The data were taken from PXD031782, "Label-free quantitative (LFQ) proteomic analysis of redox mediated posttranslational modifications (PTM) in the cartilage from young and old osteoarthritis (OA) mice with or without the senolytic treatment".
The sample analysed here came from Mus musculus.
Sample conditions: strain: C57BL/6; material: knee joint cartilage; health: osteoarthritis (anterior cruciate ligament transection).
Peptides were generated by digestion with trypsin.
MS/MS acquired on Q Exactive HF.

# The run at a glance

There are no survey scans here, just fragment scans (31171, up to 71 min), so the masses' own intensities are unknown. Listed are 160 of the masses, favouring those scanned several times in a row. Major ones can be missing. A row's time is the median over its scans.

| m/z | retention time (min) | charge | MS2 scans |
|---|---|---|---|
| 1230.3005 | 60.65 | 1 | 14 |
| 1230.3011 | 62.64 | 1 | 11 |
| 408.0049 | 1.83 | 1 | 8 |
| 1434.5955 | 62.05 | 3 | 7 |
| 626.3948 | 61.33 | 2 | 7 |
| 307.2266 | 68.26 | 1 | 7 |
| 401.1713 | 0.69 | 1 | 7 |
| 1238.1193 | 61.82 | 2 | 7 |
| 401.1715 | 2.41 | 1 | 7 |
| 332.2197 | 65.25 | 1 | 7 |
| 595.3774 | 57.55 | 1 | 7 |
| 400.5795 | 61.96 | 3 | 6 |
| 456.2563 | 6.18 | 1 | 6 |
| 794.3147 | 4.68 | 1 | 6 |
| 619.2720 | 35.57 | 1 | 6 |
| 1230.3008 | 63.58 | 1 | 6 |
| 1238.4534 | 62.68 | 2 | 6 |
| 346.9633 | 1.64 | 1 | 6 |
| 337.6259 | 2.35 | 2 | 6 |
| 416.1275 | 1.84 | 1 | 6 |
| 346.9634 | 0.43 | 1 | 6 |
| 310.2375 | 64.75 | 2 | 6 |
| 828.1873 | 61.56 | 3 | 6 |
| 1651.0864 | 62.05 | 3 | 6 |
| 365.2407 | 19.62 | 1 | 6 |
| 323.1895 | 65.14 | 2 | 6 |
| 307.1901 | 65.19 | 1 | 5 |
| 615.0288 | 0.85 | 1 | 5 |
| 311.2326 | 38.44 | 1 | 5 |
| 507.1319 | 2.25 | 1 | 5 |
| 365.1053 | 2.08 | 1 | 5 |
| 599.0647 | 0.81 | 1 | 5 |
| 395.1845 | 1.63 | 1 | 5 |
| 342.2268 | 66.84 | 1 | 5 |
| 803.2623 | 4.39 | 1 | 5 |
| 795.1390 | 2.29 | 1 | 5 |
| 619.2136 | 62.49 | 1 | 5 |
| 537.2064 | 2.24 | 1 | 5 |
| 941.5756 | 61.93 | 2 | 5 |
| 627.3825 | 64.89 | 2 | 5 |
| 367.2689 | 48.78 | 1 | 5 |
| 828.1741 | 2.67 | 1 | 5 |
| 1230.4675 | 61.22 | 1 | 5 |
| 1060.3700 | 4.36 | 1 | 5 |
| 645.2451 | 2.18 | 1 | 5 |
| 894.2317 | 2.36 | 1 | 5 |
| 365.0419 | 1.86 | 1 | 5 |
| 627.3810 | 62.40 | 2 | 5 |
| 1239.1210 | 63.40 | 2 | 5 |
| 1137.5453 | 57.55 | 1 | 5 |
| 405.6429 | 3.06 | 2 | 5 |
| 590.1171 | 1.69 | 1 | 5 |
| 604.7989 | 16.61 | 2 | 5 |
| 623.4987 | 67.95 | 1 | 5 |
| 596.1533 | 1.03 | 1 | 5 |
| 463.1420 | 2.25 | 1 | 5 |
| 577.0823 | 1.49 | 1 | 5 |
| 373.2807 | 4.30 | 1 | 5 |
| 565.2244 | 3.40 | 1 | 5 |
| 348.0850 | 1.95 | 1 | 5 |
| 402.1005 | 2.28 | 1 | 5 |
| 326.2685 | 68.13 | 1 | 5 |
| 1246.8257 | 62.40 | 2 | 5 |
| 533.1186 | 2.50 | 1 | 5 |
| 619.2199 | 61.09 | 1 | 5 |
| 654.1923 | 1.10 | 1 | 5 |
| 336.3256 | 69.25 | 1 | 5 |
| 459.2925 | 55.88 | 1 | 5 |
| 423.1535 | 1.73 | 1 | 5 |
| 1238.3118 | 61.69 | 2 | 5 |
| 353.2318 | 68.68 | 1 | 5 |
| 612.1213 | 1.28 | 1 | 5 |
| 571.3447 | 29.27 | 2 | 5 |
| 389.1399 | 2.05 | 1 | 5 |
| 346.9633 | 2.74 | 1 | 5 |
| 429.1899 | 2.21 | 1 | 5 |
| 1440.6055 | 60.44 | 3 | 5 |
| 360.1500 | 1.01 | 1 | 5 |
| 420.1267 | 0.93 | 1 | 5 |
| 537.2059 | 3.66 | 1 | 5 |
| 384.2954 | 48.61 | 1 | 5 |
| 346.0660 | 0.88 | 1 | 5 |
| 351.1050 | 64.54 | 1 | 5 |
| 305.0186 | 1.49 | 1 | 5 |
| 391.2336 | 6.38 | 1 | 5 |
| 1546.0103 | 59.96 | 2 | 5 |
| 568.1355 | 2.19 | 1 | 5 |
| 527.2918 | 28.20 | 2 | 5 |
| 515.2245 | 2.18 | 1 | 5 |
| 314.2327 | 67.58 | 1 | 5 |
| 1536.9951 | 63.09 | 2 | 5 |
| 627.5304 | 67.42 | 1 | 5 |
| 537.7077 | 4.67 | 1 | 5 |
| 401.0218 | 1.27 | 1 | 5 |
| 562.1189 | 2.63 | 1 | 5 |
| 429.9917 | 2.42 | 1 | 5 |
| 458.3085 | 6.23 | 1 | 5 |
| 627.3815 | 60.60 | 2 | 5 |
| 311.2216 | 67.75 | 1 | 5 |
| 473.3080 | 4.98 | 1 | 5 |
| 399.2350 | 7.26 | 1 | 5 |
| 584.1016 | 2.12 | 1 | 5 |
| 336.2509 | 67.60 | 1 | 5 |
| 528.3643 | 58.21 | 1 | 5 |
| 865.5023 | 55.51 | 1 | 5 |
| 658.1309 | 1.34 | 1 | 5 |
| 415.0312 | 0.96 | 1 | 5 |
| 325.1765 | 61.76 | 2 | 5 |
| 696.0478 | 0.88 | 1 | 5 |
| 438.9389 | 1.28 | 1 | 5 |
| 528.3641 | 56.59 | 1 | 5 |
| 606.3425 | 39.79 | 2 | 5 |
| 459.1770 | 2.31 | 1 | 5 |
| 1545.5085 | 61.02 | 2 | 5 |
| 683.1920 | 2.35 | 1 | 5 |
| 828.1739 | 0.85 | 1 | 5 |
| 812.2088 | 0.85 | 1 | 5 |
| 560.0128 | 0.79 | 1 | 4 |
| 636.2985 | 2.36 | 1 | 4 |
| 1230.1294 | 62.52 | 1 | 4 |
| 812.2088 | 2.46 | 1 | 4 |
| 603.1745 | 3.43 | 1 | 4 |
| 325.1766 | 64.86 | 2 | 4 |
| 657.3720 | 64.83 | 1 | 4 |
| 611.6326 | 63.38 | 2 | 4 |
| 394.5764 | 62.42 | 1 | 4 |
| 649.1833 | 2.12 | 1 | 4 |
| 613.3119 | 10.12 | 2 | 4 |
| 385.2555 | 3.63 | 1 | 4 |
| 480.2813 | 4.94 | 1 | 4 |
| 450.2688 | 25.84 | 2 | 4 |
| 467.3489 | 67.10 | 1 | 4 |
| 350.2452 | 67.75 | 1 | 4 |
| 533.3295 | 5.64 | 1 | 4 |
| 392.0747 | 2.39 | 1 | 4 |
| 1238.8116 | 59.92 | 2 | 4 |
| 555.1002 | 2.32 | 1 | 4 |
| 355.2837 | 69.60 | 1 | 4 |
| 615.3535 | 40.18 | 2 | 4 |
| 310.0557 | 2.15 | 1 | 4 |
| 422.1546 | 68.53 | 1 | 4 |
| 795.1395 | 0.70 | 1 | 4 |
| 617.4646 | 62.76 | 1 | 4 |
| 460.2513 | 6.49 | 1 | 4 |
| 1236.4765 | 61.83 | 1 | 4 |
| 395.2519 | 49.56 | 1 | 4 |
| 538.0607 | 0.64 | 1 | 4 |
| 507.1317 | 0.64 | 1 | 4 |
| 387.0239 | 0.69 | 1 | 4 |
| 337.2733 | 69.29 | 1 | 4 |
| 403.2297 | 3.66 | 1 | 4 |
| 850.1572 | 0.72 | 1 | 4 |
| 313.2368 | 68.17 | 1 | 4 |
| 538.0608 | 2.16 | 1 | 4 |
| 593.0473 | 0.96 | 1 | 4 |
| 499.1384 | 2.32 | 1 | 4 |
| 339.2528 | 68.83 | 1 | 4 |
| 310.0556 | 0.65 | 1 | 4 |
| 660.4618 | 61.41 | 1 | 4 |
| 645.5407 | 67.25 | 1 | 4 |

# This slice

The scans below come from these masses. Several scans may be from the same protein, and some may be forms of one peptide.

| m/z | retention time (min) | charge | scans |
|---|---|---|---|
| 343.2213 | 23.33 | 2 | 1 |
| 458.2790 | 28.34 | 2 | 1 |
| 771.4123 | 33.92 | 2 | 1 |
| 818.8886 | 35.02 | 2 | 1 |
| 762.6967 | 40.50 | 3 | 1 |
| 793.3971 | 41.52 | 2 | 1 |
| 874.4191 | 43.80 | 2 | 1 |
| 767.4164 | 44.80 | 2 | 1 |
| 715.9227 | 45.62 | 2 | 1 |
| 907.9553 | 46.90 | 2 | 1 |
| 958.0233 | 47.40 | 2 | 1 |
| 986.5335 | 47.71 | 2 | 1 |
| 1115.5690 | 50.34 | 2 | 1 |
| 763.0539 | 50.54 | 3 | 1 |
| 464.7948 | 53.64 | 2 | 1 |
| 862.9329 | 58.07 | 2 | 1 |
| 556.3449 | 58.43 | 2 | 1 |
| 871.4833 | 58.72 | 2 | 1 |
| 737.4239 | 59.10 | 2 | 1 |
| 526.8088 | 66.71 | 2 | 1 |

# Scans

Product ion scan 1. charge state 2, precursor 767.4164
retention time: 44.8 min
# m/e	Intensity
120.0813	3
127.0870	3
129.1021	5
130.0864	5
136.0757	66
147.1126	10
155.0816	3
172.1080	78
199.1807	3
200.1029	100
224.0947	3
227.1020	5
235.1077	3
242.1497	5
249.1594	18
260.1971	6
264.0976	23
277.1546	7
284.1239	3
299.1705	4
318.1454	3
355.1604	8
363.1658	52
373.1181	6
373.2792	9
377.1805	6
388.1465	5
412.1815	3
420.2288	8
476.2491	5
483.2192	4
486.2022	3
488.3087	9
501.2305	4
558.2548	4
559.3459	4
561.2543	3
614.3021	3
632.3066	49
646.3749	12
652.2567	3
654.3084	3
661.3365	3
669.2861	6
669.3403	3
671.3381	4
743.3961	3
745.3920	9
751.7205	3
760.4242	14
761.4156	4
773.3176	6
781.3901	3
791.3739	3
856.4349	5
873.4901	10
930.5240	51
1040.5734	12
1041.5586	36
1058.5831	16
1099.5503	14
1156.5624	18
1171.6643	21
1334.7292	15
Fragment ions: 147.11 [y1 +K], 260.20 [y2 +L], 373.28 [y3 +L], 488.31 [y4 +D], 559.35 [y5 +A], 646.37 [y6 +S], 760.42 [y7 +N], 930.52 [y9 +GL], 1058.58 [y10 +Q], 1171.66 [y11 +L], 1334.73 [y12 +Y], 200.10 [b2 +(+57.02)-AA], 363.17 [b3 +Y], 476.25 [b4 +L], 661.34 [b6 +QG], 129.10 [y1-H2O], 130.09 [y1-NH3], 743.40 [y7-NH3], 1040.57 [y10-H2O], 1041.56 [y10-NH3], 172.11 [a2], 235.11 [internal AY], 242.15 [internal LQ], 249.16 [internal YL-CO], 277.15 [internal YL], 299.17 [internal LQG], 388.15 [internal NSAD], 136.08 [immonium Y]
Best candidate: (+57.02)-AAYLQGLNSADLLK - 70%; another sequence or form - 30%
Protein: Myosin-2 (Myh2, G3UW82), if the peptide is right

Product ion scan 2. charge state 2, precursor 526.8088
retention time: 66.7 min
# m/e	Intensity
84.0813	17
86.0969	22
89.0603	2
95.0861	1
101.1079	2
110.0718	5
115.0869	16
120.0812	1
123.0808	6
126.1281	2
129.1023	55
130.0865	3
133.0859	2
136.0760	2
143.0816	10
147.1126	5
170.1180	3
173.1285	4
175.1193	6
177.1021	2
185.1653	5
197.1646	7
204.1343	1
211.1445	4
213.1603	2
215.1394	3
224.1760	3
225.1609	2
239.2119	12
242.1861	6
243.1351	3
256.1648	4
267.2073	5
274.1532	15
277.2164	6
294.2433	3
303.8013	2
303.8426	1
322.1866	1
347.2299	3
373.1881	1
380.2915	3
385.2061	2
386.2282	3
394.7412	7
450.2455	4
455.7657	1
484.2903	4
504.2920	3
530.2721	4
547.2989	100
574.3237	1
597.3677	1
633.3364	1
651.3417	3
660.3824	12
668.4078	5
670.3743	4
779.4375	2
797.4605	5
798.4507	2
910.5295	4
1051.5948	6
Fragment ions: 147.11 [y1 +K], 347.23 [y3 +SI], 484.29 [y4 +H], 597.37 [y5 +L], 668.41 [y6 +A], 797.46 [y7 +E], 910.53 [y8 +L], 455.77 [y8 2+], 143.08 [b1 +(+43.01)-V], 256.16 [b2 +L], 385.21 [b3 +E], 129.10 [y1-H2O], 130.09 [y1-NH3], 242.19 [y2-H2O], 779.44 [y7-H2O], 115.09 [a1], 322.19 [internal ALH], 84.08 [immonium K-NH3], 86.10 [immonium L/I], 101.11 [immonium K], 110.07 [immonium H]
Best candidate: (+43.01)-VLEALHSIK - 75%; another sequence or form - 25%
Protein: Carbonic anhydrase 2 (Ca2, P00920), if the peptide is right

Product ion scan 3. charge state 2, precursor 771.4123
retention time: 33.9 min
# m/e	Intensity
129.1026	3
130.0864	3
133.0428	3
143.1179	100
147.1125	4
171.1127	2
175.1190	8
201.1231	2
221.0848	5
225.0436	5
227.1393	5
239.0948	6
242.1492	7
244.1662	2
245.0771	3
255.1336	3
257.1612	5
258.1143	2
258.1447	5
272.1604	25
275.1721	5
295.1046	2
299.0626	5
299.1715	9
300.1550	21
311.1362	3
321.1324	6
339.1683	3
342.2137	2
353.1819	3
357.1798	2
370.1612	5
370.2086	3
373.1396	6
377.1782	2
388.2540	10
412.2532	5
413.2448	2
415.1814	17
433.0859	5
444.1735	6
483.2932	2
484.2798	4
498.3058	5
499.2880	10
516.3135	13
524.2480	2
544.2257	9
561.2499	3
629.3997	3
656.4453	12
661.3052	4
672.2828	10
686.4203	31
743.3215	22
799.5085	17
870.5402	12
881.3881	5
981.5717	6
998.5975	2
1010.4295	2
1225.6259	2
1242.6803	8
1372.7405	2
Fragment ions: 147.11 [y1 +K], 275.17 [y2 +Q], 388.25 [y3 +L], 516.31 [y4 +Q], 629.40 [y5 +I], 686.42 [y6 +G], 799.51 [y7 +I], 870.54 [y8 +A], 998.60 [y9 +Q], 1242.68 [y11 +DE], 171.11 [b1 +(+57.02)-I], 300.16 [b2 +E], 415.18 [b3 +D], 544.23 [b4 +E], 672.28 [b5 +Q], 743.32 [b6 +A], 129.10 [y1-H2O], 130.09 [y1-NH3], 257.16 [y2-H2O], 258.14 [y2-NH3], 498.31 [y4-H2O], 499.29 [y4-NH3], 981.57 [y9-NH3], 143.12 [a1], 272.16 [a2], 242.15 [internal IQ], 245.08 [internal ED], 299.17 [internal GIQ], 370.21 [internal QLQ], 412.25 [internal IGIQ], 444.17 [internal DEQA], 483.29 [internal IQLQ]
Best candidate: (+57.02)-IEDEQAIGIQLQK - 90%
Protein: Myosin-2 (Myh2, G3UW82)

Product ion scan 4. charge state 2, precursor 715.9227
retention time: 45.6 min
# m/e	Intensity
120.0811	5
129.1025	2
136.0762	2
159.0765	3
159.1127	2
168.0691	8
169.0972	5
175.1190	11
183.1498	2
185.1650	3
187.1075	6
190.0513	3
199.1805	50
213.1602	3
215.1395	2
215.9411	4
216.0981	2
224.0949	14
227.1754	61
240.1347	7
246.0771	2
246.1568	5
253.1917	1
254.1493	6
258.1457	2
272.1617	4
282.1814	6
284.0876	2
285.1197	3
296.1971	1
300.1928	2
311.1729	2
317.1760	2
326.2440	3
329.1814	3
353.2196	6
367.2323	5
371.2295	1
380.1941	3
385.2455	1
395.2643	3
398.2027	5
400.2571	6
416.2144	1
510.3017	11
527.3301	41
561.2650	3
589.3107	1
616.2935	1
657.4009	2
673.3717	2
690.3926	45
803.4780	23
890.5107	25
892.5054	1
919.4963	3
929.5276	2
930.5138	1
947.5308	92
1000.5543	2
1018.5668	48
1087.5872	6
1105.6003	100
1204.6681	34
Fragment ions: 175.12 [y1 +R], 246.16 [y2 +A], 527.33 [y5 +PAI], 690.39 [y6 +Y], 803.48 [y7 +L], 890.51 [y8 +S], 947.53 [y9 +G], 1018.57 [y10 +A], 1105.60 [y11 +S], 1204.67 [y12 +V], 227.18 [b2 +LL], 326.24 [b3 +V], 510.30 [y5-NH3], 673.37 [y6-NH3], 929.53 [y9-H2O], 1000.55 [y10-H2O], 1087.59 [y11-H2O], 395.26 [b4-H2O], 199.18 [a2], 159.08 [internal SA], 159.11 [internal VS-CO], 169.10 [internal PA], 185.17 [internal LV-CO], 187.11 [internal VS], 213.16 [internal LV], 216.10 [internal SAG], 240.13 [internal VSA-H2O], 258.15 [internal VSA], 282.18 [internal PAI], 300.19 [internal LVS], 329.18 [internal AGSL], 353.22 [internal PAIA], 371.23 [internal LVSA], 136.08 [immonium Y]
Best candidate: LLVSAGSLYPAIAR - 99%
Protein: Complement C4-B (C4b, P01029)

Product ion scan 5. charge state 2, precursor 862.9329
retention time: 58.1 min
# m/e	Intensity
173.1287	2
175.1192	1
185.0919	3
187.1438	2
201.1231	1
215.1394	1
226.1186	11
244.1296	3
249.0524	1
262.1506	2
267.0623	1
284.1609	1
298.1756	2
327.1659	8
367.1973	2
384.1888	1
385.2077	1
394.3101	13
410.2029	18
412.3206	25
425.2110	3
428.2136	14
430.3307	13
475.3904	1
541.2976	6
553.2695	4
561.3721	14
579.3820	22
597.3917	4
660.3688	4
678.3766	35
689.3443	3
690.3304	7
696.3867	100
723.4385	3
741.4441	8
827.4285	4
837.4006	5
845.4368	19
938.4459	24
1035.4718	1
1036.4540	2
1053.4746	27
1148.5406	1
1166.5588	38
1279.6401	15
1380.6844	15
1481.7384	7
Fragment ions: 175.12 [y1 +R], 262.15 [y2 +S], 425.21 [y3 +Y], 553.27 [y4 +Q], 690.33 [y5 +H], 837.40 [y6 +F], 938.45 [y7 +T], 1053.47 [y8 +D], 1166.56 [y9 +I], 1279.64 [y10 +I], 1380.68 [y11 +T], 1481.74 [y12 +T], 244.13 [b2 +(+43.01)-SI], 1035.47 [y8-H2O], 1036.45 [y8-NH3], 1148.54 [y9-H2O], 226.12 [b2-H2O], 327.17 [b3-H2O], 428.21 [b4-H2O], 541.30 [b5-H2O]
Best candidate: (+43.01)-SITTIIDTFHQYSR - 85%; another sequence or form - 15%
Protein: Protein S100-A9 (S100a9, P31725)

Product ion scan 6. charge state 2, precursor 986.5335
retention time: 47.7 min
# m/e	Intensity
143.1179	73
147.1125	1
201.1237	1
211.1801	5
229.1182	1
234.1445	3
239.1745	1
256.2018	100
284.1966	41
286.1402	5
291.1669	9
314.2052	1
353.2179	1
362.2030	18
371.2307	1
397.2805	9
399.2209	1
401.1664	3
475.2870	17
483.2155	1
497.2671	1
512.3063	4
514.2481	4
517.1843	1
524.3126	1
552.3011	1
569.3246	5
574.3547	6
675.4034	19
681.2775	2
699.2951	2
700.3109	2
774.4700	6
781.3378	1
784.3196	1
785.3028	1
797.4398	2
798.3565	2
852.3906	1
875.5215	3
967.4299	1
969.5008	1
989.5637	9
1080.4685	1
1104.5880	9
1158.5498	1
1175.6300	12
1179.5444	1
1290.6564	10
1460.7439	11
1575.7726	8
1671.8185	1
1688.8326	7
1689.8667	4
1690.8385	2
Fragment ions: 147.11 [y1 +K], 234.14 [y2 +S], 291.17 [y3 +G], 362.20 [y4 +A], 475.29 [y5 +I], 574.35 [y6 +V], 675.40 [y7 +T], 774.47 [y8 +V], 875.52 [y9 +T], 989.56 [y10 +N], 1104.59 [y11 +D], 1175.63 [y12 +A], 1290.66 [y13 +D], 1575.77 [y16 +DGL], 284.20 [b2 +(+57.02)-II], 397.28 [b3 +L], 512.31 [b4 +D], 569.32 [b5 +G], 797.44 [b7 +LD], 143.12 [a1], 256.20 [a2], 201.12 [internal TV], 229.12 [internal LD], 286.14 [internal LDG], 314.21 [internal TVI], 399.22 [internal ILDG], 401.17 [internal DGLD]
Best candidate: (+57.02)-IILDGLDADNTVTVIAGSK - 65%; another sequence or form - 35%
Protein: Myosin-binding protein C, slow-type (Mybpc1, A0A571BEN1), if the peptide is right

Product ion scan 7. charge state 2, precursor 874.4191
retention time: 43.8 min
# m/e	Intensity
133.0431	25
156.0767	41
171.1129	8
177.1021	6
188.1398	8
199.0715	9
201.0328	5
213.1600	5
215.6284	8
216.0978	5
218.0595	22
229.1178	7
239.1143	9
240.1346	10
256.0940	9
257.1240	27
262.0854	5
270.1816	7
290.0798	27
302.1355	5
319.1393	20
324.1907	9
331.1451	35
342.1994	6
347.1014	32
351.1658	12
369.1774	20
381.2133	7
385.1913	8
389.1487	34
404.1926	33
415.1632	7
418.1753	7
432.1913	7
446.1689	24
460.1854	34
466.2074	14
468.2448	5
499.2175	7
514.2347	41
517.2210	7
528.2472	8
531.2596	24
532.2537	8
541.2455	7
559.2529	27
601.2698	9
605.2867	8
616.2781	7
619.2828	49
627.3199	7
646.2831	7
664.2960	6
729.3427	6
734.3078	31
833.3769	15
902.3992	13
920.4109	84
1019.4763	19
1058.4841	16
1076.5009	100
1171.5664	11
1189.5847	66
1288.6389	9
Fragment ions: 156.08 [y1 +H], 257.12 [y2 +T], 404.19 [y3 +F], 532.25 [y4 +Q], 619.28 [y5 +S], 734.31 [y6 +D], 833.38 [y7 +V], 920.41 [y8 +S], 1019.48 [y9 +V], 1076.50 [y10 +G], 1189.58 [y11 +L], 171.11 [b2 +LG], 331.15 [b3 +C(+57.02)], 460.19 [b4 +E], 559.25 [b5 +V], 239.11 [y2-H2O], 601.27 [y5-H2O], 902.40 [y8-H2O], 1058.48 [y10-H2O], 1171.57 [y11-H2O], 541.25 [b5-H2O], 432.19 [a4], 531.26 [a5], 213.16 [internal VL], 216.10 [internal SQ], 218.06 [internal GC(+57.02)], 229.12 [internal EV], 262.09 [internal C(+57.02)E-CO], 270.18 [internal VLG], 290.08 [internal C(+57.02)E], 302.14 [internal SVD], 324.19 [internal EVL-H2O], 342.20 [internal EVL], 347.10 [internal GC(+57.02)E], 389.15 [internal C(+57.02)EV], 446.17 [internal GC(+57.02)EV], 133.04 [immonium C(cam)]
Best candidate: LGC(+57.02)EVLGVSVDSQFTH - 99%
Protein: Peroxiredoxin-2 (Prdx2, Q61171)

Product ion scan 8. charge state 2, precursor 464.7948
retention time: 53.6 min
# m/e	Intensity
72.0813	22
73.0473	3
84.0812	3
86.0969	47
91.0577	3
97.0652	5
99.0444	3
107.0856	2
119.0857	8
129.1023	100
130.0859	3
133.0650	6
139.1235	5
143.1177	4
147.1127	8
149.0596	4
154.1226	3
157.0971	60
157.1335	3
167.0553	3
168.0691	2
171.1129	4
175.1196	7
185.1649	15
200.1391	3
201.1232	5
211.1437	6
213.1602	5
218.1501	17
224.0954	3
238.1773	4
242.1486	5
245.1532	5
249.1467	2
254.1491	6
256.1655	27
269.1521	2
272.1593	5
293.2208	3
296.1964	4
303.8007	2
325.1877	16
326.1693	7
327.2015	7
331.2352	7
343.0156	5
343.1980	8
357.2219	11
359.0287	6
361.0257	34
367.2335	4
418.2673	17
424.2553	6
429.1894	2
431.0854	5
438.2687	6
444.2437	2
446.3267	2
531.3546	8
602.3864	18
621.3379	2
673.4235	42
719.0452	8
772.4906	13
Fragment ions: 147.11 [y1 +K], 218.15 [y2 +A], 331.24 [y3 +I], 418.27 [y4 +S], 531.35 [y5 +L], 602.39 [y6 +A], 673.42 [y7 +A], 772.49 [y8 +V], 157.10 [b1 +(+43.01)-I], 256.17 [b2 +V], 327.20 [b3 +A], 130.09 [y1-NH3], 200.14 [y2-H2O], 201.12 [y2-NH3], 129.10 [a1], 143.12 [internal VA-CO], 171.11 [internal VA], 242.15 [internal VAA], 254.15 [internal ALS-H2O], 272.16 [internal ALS], 343.20 [internal AALS], 72.08 [immonium V], 84.08 [immonium K-NH3], 86.10 [immonium L/I]
Best candidate: (+43.01)-IVAALSIAK - 90%
Protein: Proteoglycan 4 (Prg4, Q9JM99)

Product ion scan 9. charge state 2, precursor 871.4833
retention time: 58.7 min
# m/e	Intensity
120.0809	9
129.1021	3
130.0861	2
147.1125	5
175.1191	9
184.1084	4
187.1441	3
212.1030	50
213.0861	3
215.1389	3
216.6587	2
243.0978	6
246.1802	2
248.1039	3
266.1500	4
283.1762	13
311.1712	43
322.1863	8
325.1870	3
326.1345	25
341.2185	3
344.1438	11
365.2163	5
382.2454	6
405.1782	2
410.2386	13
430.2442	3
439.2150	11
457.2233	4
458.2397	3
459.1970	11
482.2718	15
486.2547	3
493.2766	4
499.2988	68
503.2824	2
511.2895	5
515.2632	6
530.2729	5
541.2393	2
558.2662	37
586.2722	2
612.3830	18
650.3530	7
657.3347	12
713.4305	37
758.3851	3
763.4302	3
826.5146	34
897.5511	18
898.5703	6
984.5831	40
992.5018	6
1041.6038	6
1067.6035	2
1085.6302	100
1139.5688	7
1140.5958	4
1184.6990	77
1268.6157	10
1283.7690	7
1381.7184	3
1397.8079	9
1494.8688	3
Fragment ions: 175.12 [y1 +R], 499.30 [y4 +PNI], 612.38 [y5 +L], 713.43 [y6 +T], 826.51 [y7 +I], 897.55 [y8 +A], 984.58 [y9 +S], 1085.63 [y10 +T], 1184.70 [y11 +V], 1283.77 [y12 +V], 1397.81 [y13 +N], 1494.87 [y14 +P], 248.10 [b2 +(+43.01)-GF], 459.20 [b4 +PN], 558.27 [b5 +V], 657.33 [b6 +V], 758.39 [b7 +T], 482.27 [y4-NH3], 541.24 [b5-NH3], 530.27 [a5], 184.11 [internal PN-CO], 187.14 [internal IT-CO], 212.10 [internal PN], 215.14 [internal IT], 311.17 [internal PNV], 325.19 [internal LPN], 410.24 [internal PNVV], 458.24 [internal FPNV], 511.29 [internal PNVVT], 120.08 [immonium F]
Best candidate: (+43.01)-GFPNVVTSAITLPNIR - 85%; another sequence or form - 15%
Protein: Proteoglycan 4 (Prg4, Q9JM99)

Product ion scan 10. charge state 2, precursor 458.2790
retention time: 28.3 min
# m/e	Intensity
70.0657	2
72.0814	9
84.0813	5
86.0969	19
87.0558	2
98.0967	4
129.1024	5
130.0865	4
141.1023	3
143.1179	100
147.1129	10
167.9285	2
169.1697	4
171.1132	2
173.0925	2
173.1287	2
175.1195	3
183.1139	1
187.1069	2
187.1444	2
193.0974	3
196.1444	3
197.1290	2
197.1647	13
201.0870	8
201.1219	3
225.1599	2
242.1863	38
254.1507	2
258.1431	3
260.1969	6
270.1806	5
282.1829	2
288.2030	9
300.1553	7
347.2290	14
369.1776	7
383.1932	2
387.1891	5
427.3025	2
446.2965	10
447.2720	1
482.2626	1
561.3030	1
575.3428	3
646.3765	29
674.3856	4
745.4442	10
Fragment ions: 147.11 [y1 +K], 260.20 [y2 +L], 347.23 [y3 +S], 446.30 [y4 +V], 575.34 [y5 +E], 646.38 [y6 +A], 745.44 [y7 +V], 171.11 [b1 +(+57.02)-L], 270.18 [b2 +V], 129.10 [y1-H2O], 130.09 [y1-NH3], 143.12 [a1], 242.19 [a2], 173.09 [internal AE-CO], 173.13 [internal SL-CO], 183.11 [internal SL-H2O], 187.11 [internal VS], 201.09 [internal AE], 201.12 [internal SL], 300.16 [internal VAE], 387.19 [internal AEVS], 72.08 [immonium V], 84.08 [immonium K-NH3], 86.10 [immonium L/I]
Best candidate: (+57.02)-LVAEVSLK - 90%
Protein: Protein-glutamine gamma-glutamyltransferase 2 (Tgm2, P21981)

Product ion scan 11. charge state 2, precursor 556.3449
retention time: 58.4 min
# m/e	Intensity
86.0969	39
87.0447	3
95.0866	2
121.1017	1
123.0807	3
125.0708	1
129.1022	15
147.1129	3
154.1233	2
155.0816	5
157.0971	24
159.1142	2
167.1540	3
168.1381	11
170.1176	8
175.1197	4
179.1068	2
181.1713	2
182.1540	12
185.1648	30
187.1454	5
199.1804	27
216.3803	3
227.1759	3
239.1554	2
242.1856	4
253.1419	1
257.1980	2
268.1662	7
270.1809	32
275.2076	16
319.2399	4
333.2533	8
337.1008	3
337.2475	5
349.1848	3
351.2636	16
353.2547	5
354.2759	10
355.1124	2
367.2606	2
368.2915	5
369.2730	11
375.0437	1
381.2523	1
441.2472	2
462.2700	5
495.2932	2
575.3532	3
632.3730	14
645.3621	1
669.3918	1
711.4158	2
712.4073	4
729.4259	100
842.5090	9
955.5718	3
Fragment ions: 175.12 [y1 +R], 349.18 [y3 +SS], 462.27 [y4 +I], 575.35 [y5 +L], 632.37 [y6 +G], 729.43 [y7 +P], 842.51 [y8 +L], 157.10 [b1 +(+43.01)-L], 270.18 [b2 +I], 711.42 [y7-H2O], 712.41 [y7-NH3], 129.10 [a1], 242.19 [a2], 155.08 [internal PG], 199.18 [internal IL-CO], 227.18 [internal IL], 268.17 [internal LPG], 381.25 [internal ILPG], 86.10 [immonium L/I]
Best candidate: (+43.01)-LILPGLISSR - 90%
Protein: Selenium-binding protein 2 (Selenbp2, Q63836) (or a close relative)

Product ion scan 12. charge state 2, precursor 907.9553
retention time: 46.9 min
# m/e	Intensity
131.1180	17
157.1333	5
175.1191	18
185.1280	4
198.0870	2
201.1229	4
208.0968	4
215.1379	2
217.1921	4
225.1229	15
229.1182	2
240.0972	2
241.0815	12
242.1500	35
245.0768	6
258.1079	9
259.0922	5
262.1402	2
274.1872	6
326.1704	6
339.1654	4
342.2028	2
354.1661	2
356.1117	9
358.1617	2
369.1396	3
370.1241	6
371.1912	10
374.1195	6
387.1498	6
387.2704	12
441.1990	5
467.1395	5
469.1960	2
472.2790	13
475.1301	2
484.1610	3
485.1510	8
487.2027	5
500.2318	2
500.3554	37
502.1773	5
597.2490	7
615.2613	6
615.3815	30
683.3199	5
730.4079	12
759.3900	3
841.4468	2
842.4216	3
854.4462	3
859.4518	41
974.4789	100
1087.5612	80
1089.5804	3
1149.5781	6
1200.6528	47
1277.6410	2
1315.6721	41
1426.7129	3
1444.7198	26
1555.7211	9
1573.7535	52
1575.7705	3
Fragment ions: 175.12 [y1 +R], 274.19 [y2 +V], 387.27 [y3 +L], 500.36 [y4 +I], 615.38 [y5 +D], 730.41 [y6 +D], 859.45 [y7 +E], 974.48 [y8 +D], 1087.56 [y9 +I], 1200.65 [y10 +L], 1315.67 [y11 +D], 1444.72 [y12 +E], 1573.75 [y13 +E], 242.15 [b2 +LQ], 371.19 [b3 +E], 500.23 [b4 +E], 615.26 [b5 +D], 842.42 [y7-NH3], 1426.71 [y12-H2O], 225.12 [b2-NH3], 354.17 [b3-NH3], 597.25 [b5-H2O], 201.12 [internal DL-CO], 229.12 [internal DL], 240.10 [internal QE-H2O], 241.08 [internal EE-H2O], 245.08 [internal ED], 258.11 [internal QE], 259.09 [internal EE], 342.20 [internal DLI], 356.11 [internal EED-H2O], 358.16 [internal EDL], 369.14 [internal QEE-H2O], 374.12 [internal EED], 387.15 [internal QEE], 475.13 [internal DEDD], 487.20 [internal EEDL], 502.18 [internal QEED]
Best candidate: LQEEDLIDEDDILVR - 99%
Protein: Complement C4-B (C4b, P01029)

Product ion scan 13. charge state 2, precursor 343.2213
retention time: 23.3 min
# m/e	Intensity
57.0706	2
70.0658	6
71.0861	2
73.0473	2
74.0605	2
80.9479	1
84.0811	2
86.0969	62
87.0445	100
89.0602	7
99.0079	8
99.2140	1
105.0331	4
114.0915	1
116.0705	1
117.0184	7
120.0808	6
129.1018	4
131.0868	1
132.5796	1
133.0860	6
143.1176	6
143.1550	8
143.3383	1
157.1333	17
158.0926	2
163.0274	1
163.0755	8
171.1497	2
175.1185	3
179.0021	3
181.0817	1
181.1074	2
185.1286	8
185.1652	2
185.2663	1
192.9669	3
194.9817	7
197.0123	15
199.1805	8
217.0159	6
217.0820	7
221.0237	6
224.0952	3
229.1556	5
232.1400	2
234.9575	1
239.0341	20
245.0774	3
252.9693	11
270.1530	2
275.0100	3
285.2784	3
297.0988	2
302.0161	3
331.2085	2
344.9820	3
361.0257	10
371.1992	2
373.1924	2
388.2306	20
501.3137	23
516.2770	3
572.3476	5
Fragment ions: 175.12 [y1 +R], 232.14 [y2 +G], 331.21 [y3 +V], 388.23 [y4 +G], 501.31 [y5 +L], 572.35 [y6 +A], 185.13 [b2 +LA], 158.09 [y1-NH3], 371.20 [y4-NH3], 157.13 [a2], 86.10 [immonium L/I]
Best candidate: LALGVGR - 99%
Protein: Kin of IRRE-like protein 3 (Kirrel3, Q8BR86) (or a close relative)

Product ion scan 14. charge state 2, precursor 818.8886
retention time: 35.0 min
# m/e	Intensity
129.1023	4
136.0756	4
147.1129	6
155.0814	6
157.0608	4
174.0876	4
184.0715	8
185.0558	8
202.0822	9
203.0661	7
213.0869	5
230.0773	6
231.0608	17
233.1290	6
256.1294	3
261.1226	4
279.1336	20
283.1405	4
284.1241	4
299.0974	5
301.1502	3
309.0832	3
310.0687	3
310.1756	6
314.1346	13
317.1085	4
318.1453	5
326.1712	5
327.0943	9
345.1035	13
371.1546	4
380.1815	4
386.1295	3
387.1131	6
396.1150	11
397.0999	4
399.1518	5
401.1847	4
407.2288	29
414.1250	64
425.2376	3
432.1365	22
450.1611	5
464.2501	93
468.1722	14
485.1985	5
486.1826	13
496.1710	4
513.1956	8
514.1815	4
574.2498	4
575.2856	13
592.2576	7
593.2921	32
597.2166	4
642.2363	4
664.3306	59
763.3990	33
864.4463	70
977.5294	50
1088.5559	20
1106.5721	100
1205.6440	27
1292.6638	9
Fragment ions: 147.11 [y1 +K], 310.18 [y2 +Y], 407.23 [y3 +P], 464.25 [y4 +G], 593.29 [y5 +E], 664.33 [y6 +A], 763.40 [y7 +V], 864.45 [y8 +T], 977.53 [y9 +L], 1106.57 [y10 +E], 1205.64 [y11 +V], 1292.66 [y12 +S], 231.06 [b2 +DD], 345.10 [b3 +N], 432.14 [b4 +S], 129.10 [y1-H2O], 575.29 [y5-H2O], 1088.56 [y10-H2O], 327.09 [b3-H2O], 414.13 [b4-H2O], 513.20 [b5-H2O], 514.18 [b5-NH3], 642.24 [b6-H2O], 203.07 [a2], 317.11 [a3], 155.08 [internal GP], 174.09 [internal NS-CO], 184.07 [internal NS-H2O], 202.08 [internal NS], 230.08 [internal DN], 233.13 [internal PY-CO], 261.12 [internal PY], 283.14 [internal NSV-H2O], 284.12 [internal EGP], 301.15 [internal NSV], 318.15 [internal GPY], 136.08 [immonium Y]
Best candidate: DDNSVELTVAEGPYK - 99%
Protein: Neutral alpha-glucosidase AB (Ganab, Q8BHN3)

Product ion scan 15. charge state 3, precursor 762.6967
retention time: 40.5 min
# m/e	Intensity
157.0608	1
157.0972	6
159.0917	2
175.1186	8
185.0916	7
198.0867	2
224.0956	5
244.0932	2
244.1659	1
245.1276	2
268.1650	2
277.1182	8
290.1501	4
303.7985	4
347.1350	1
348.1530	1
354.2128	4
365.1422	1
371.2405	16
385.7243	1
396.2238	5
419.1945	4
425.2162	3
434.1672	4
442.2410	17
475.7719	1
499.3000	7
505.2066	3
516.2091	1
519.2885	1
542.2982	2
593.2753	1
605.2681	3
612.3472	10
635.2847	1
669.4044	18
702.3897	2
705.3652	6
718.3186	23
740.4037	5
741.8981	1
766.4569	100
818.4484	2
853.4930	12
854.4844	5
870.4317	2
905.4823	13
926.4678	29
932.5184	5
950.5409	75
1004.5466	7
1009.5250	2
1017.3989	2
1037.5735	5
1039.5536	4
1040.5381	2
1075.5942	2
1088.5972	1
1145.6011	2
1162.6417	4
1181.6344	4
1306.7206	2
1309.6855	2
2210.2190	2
Fragment ions: 175.12 [y1 +R], 371.24 [y3 +PV], 499.30 [y4 +Q], 669.40 [y6 +GL], 766.46 [y7 +P], 853.49 [y8 +S], 950.54 [y9 +P], 475.77 [y9 2+], 1037.57 [y10 +S], 519.29 [y10 2+], 1181.63 [y12 +GS], 1309.69 [y14 +GA], 290.15 [b3 +AAF], 419.19 [b4 +E], 605.27 [b5 +W], 354.21 [y3-NH3], 1017.40 [b9-NH3], 157.10 [internal SP-CO], 185.09 [internal SP], 244.09 [internal NE], 268.17 [internal PGL], 277.12 [internal FE], 348.15 [internal AFE], 396.22 [internal PGLQ], 159.09 [immonium W]
Best candidate: AAFEWNEEGAGSSPSPGLQPVR - 99%
Protein: Pigment epithelium-derived factor (Serpinf1, P97298)

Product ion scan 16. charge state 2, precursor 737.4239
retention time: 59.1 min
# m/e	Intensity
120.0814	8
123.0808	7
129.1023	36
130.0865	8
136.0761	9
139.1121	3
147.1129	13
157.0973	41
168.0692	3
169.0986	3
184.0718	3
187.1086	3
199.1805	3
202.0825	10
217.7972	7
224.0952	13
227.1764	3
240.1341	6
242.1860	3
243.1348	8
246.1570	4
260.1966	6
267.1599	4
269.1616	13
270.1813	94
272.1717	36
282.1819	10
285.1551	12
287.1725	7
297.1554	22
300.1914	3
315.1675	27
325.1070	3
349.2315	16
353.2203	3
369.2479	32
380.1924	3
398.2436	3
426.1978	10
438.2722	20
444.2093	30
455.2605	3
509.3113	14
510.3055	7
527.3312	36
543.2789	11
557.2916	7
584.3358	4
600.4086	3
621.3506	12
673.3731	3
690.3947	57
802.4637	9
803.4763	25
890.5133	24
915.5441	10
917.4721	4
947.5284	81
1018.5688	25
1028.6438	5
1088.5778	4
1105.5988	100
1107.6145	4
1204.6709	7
Relative to scan 4, the neutral mass is about 43.00 Da heavier. Recurring here: that scan's y2, y5, y6, y7, y8, y10, y11 and y12. Moved by the same mass: that scan's b2 to 270.18, b3 to 369.25.
Fragment ions: 246.16 [y2 +AR], 527.33 [y5 +PAI], 690.39 [y6 +Y], 803.48 [y7 +L], 890.51 [y8 +S], 1018.57 [y10 +AG], 1105.60 [y11 +S], 1204.67 [y12 +V], 157.10 [b1 +(+43.01)-L], 270.18 [b2 +L], 369.25 [b3 +V], 584.34 [b6 +SAG], 947.53 [b9 +SLY], 510.31 [y5-NH3], 673.37 [y6-NH3], 1088.58 [y11-NH3], 438.27 [b4-H2O], 509.31 [b5-H2O], 129.10 [a1], 242.19 [a2], 169.10 [internal PA], 187.11 [internal VS], 282.18 [internal PAI], 300.19 [internal LVS], 315.17 [internal VSAG], 353.22 [internal PAIA], 136.08 [immonium Y]
Best candidate: (+43.01)-LLVSAGSLYPAIAR - 90%
Protein: Complement C4-B (C4b, P01029)

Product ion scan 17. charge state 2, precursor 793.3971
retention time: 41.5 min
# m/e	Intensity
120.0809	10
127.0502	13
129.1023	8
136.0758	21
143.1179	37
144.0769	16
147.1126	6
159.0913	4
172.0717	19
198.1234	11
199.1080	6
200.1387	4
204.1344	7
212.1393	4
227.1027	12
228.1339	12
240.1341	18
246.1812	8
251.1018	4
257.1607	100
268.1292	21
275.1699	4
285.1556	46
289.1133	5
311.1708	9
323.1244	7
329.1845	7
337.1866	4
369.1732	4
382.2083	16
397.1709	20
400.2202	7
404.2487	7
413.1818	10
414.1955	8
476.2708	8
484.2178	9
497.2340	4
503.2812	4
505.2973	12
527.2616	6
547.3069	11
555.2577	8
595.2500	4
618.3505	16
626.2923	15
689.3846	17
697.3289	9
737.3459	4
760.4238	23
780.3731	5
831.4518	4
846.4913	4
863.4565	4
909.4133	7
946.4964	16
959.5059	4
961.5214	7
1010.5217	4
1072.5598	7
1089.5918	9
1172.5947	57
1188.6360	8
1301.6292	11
Fragment ions: 147.11 [y1 +K], 246.18 [y2 +V], 476.27 [y4 +TE], 547.31 [y5 +A], 618.35 [y6 +A], 689.38 [y7 +A], 760.42 [y8 +A], 946.50 [y9 +W], 1172.59 [y11 +PE], 1301.63 [y12 +E], 172.07 [b1 +(+57.02)-N], 285.16 [b2 +L], 414.20 [b3 +E], 129.10 [y1-H2O], 268.13 [b2-NH3], 397.17 [b3-NH3], 144.08 [a1], 257.16 [a2], 199.11 [internal EP-CO], 227.10 [internal EP], 413.18 [internal PEW], 484.22 [internal PEWA], 555.26 [internal PEWAA], 626.29 [internal PEWAAA], 159.09 [immonium W]
Best candidate: (+57.02)-NLEPEWAAAATEVK - 80%; another sequence or form - 20%
Protein: Protein disulfide-isomerase A6 (Pdia6, Q922R8), if the peptide is right

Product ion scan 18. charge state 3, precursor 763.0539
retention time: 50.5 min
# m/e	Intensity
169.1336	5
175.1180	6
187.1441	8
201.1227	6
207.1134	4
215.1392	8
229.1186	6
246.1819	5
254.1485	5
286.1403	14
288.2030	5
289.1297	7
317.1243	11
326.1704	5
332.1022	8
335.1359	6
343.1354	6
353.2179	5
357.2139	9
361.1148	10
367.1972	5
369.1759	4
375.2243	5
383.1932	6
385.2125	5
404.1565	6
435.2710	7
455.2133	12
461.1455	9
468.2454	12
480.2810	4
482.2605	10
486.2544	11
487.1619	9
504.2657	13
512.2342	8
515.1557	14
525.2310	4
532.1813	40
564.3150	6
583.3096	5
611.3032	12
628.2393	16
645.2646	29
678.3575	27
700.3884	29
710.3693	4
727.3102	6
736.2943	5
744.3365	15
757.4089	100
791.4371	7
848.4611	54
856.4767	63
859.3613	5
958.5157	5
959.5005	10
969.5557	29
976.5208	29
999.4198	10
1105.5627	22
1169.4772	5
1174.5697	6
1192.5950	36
Fragment ions: 246.18 [y2 +VK], 375.22 [y3 +E], 504.27 [y4 +E], 700.39 [y6 +PV], 757.41 [y7 +G], 856.48 [y8 +V], 969.56 [y9 +L], 332.10 [b3 +(+57.02)-GGC(+57.02)], 461.15 [b4 +E], 532.18 [b5 +A], 645.26 [b6 +I], 744.34 [b7 +V], 859.36 [b8 +D], 357.21 [y3-H2O], 486.25 [y4-H2O], 999.42 [b10-H2O], 201.12 [internal SL], 229.12 [internal VE], 254.15 [internal VGP], 326.17 [internal PVE], 353.22 [internal VGPV], 361.11 [internal C(+57.02)EA], 383.19 [internal GPVE], 455.21 [internal PVEE]
Best candidate: (+57.02)-GGC(+57.02)EAIVDTGTSLLVGPVEEVK - 70%; another sequence or form - 30%
Protein: Cathepsin D (Ctsd, P18242), if the peptide is right

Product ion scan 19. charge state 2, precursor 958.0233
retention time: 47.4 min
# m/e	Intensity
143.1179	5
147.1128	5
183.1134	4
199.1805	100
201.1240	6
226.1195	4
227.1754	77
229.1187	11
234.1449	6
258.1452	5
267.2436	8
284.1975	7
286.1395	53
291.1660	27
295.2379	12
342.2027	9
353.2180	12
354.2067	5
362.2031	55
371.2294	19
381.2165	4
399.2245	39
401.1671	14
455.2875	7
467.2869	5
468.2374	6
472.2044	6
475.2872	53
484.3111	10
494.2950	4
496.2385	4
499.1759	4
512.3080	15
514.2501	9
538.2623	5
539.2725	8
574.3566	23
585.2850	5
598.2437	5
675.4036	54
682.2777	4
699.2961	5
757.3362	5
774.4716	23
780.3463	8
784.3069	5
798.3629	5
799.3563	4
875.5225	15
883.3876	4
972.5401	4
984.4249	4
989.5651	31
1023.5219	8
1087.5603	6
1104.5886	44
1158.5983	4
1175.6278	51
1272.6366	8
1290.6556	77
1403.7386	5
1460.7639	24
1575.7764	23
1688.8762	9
Fragment ions: 147.11 [y1 +K], 234.14 [y2 +S], 291.17 [y3 +G], 362.20 [y4 +A], 475.29 [y5 +I], 574.36 [y6 +V], 675.40 [y7 +T], 774.47 [y8 +V], 875.52 [y9 +T], 989.57 [y10 +N], 1104.59 [y11 +D], 1175.63 [y12 +A], 1290.66 [y13 +D], 1403.74 [y14 +L], 1460.76 [y15 +G], 1575.78 [y16 +D], 1688.88 [y17 +L], 227.18 [b2 +II], 455.29 [b4 +LD], 512.31 [b5 +G], 972.54 [y10-NH3], 1087.56 [y11-NH3], 1158.60 [y12-NH3], 1272.64 [y13-H2O], 494.30 [b5-H2O], 199.18 [a2], 484.31 [a5], 183.11 [internal TV-H2O], 201.12 [internal TV], 229.12 [internal LD], 284.20 [internal VIA], 286.14 [internal LDG], 342.20 [internal ILD], 399.22 [internal ILDG], 401.17 [internal DGLD]
Best candidate: IILDGLDADNTVTVIAGSK - 99%
Protein: Myosin-binding protein C, slow-type (Mybpc1, A0A571BEN1)

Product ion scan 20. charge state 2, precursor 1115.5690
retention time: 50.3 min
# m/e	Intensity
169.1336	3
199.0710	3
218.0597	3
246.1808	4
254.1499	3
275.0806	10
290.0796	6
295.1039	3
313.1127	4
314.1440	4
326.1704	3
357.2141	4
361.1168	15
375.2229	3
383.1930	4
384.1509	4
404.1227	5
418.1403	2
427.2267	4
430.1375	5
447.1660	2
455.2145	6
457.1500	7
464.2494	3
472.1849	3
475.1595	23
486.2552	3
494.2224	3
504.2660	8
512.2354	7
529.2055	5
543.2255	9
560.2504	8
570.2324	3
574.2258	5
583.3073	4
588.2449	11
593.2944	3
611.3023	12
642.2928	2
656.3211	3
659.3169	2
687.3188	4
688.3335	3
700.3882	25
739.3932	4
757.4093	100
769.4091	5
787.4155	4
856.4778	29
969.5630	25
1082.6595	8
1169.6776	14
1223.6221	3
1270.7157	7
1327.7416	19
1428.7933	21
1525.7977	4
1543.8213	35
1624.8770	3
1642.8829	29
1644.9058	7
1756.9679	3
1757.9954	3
Fragment ions: 246.18 [y2 +VK], 375.22 [y3 +E], 504.27 [y4 +E], 700.39 [y6 +PV], 757.41 [y7 +G], 856.48 [y8 +V], 969.56 [y9 +L], 1169.68 [y11 +SL], 1270.72 [y12 +T], 1327.74 [y13 +G], 1428.79 [y14 +T], 1543.82 [y15 +D], 1642.88 [y16 +V], 275.08 [b3 +GGC(+57.02)], 404.12 [b4 +E], 475.16 [b5 +A], 588.24 [b6 +I], 687.32 [b7 +V], 357.21 [y3-H2O], 486.26 [y4-H2O], 739.39 [y7-H2O], 1525.80 [y15-H2O], 1624.88 [y16-H2O], 457.15 [b5-H2O], 570.23 [b6-H2O], 447.17 [a5], 560.25 [a6], 659.32 [a7], 218.06 [internal GC(+57.02)], 254.15 [internal VGP], 290.08 [internal C(+57.02)E], 326.17 [internal PVE], 361.12 [internal C(+57.02)EA], 383.19 [internal GPVE], 418.14 [internal GC(+57.02)EA], 455.21 [internal PVEE]
Best candidate: GGC(+57.02)EAIVDTGTSLLVGPVEEVK - 99%
Protein: Cathepsin D (Ctsd, P18242)

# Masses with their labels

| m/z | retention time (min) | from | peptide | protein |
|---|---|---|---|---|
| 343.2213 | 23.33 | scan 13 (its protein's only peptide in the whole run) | LALGVGR | Kirrel3 (or a close relative) (rests on one peptide) |
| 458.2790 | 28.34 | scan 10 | (+57.02)-LVAEVSLK | Tgm2 |
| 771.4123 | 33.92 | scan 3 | (+57.02)-IEDEQAIGIQLQK | Myh2 |
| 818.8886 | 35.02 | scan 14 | DDNSVELTVAEGPYK | Ganab |
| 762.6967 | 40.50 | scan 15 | AAFEWNEEGAGSSPSPGLQPVR | Serpinf1 |
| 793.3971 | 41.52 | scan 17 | (+57.02)-NLEPEWAAAATEVK (uncertain) | Pdia6, if the peptide is right |
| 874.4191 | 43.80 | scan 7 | LGC(+57.02)EVLGVSVDSQFTH | Prdx2 |
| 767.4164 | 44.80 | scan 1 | (+57.02)-AAYLQGLNSADLLK (uncertain) | Myh2, if the peptide is right |
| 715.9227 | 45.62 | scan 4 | LLVSAGSLYPAIAR | C4b |
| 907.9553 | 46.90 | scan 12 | LQEEDLIDEDDILVR | C4b |
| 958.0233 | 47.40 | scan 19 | IILDGLDADNTVTVIAGSK | Mybpc1 |
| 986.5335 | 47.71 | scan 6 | (+57.02)-IILDGLDADNTVTVIAGSK (uncertain) | Mybpc1, if the peptide is right |
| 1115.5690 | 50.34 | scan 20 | GGC(+57.02)EAIVDTGTSLLVGPVEEVK | Ctsd |
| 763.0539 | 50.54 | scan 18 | (+57.02)-GGC(+57.02)EAIVDTGTSLLVGPVEEVK (uncertain) | Ctsd, if the peptide is right |
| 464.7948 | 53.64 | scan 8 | (+43.01)-IVAALSIAK | Prg4 |
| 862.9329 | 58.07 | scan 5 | (+43.01)-SITTIIDTFHQYSR | S100a9 |
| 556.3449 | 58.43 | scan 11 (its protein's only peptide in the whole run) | (+43.01)-LILPGLISSR | Selenbp2 (or a close relative) (rests on one peptide) |
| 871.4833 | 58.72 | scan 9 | (+43.01)-GFPNVVTSAITLPNIR | Prg4 |
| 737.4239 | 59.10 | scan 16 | (+43.01)-LLVSAGSLYPAIAR | C4b |
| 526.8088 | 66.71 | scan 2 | (+43.01)-VLEALHSIK (uncertain) | Ca2, if the peptide is right |

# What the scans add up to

- Scans 4, 12 and 16: 2 peptides of Complement C4-B (C4b, P01029). These scans cover residues 443-456 and 759-773 of its 1738 residues.
- Scans 8 and 9: 2 peptides of Proteoglycan 4 (Prg4, Q9JM99). These scans cover residues 892-900 and 995-1010 of its 1054 residues.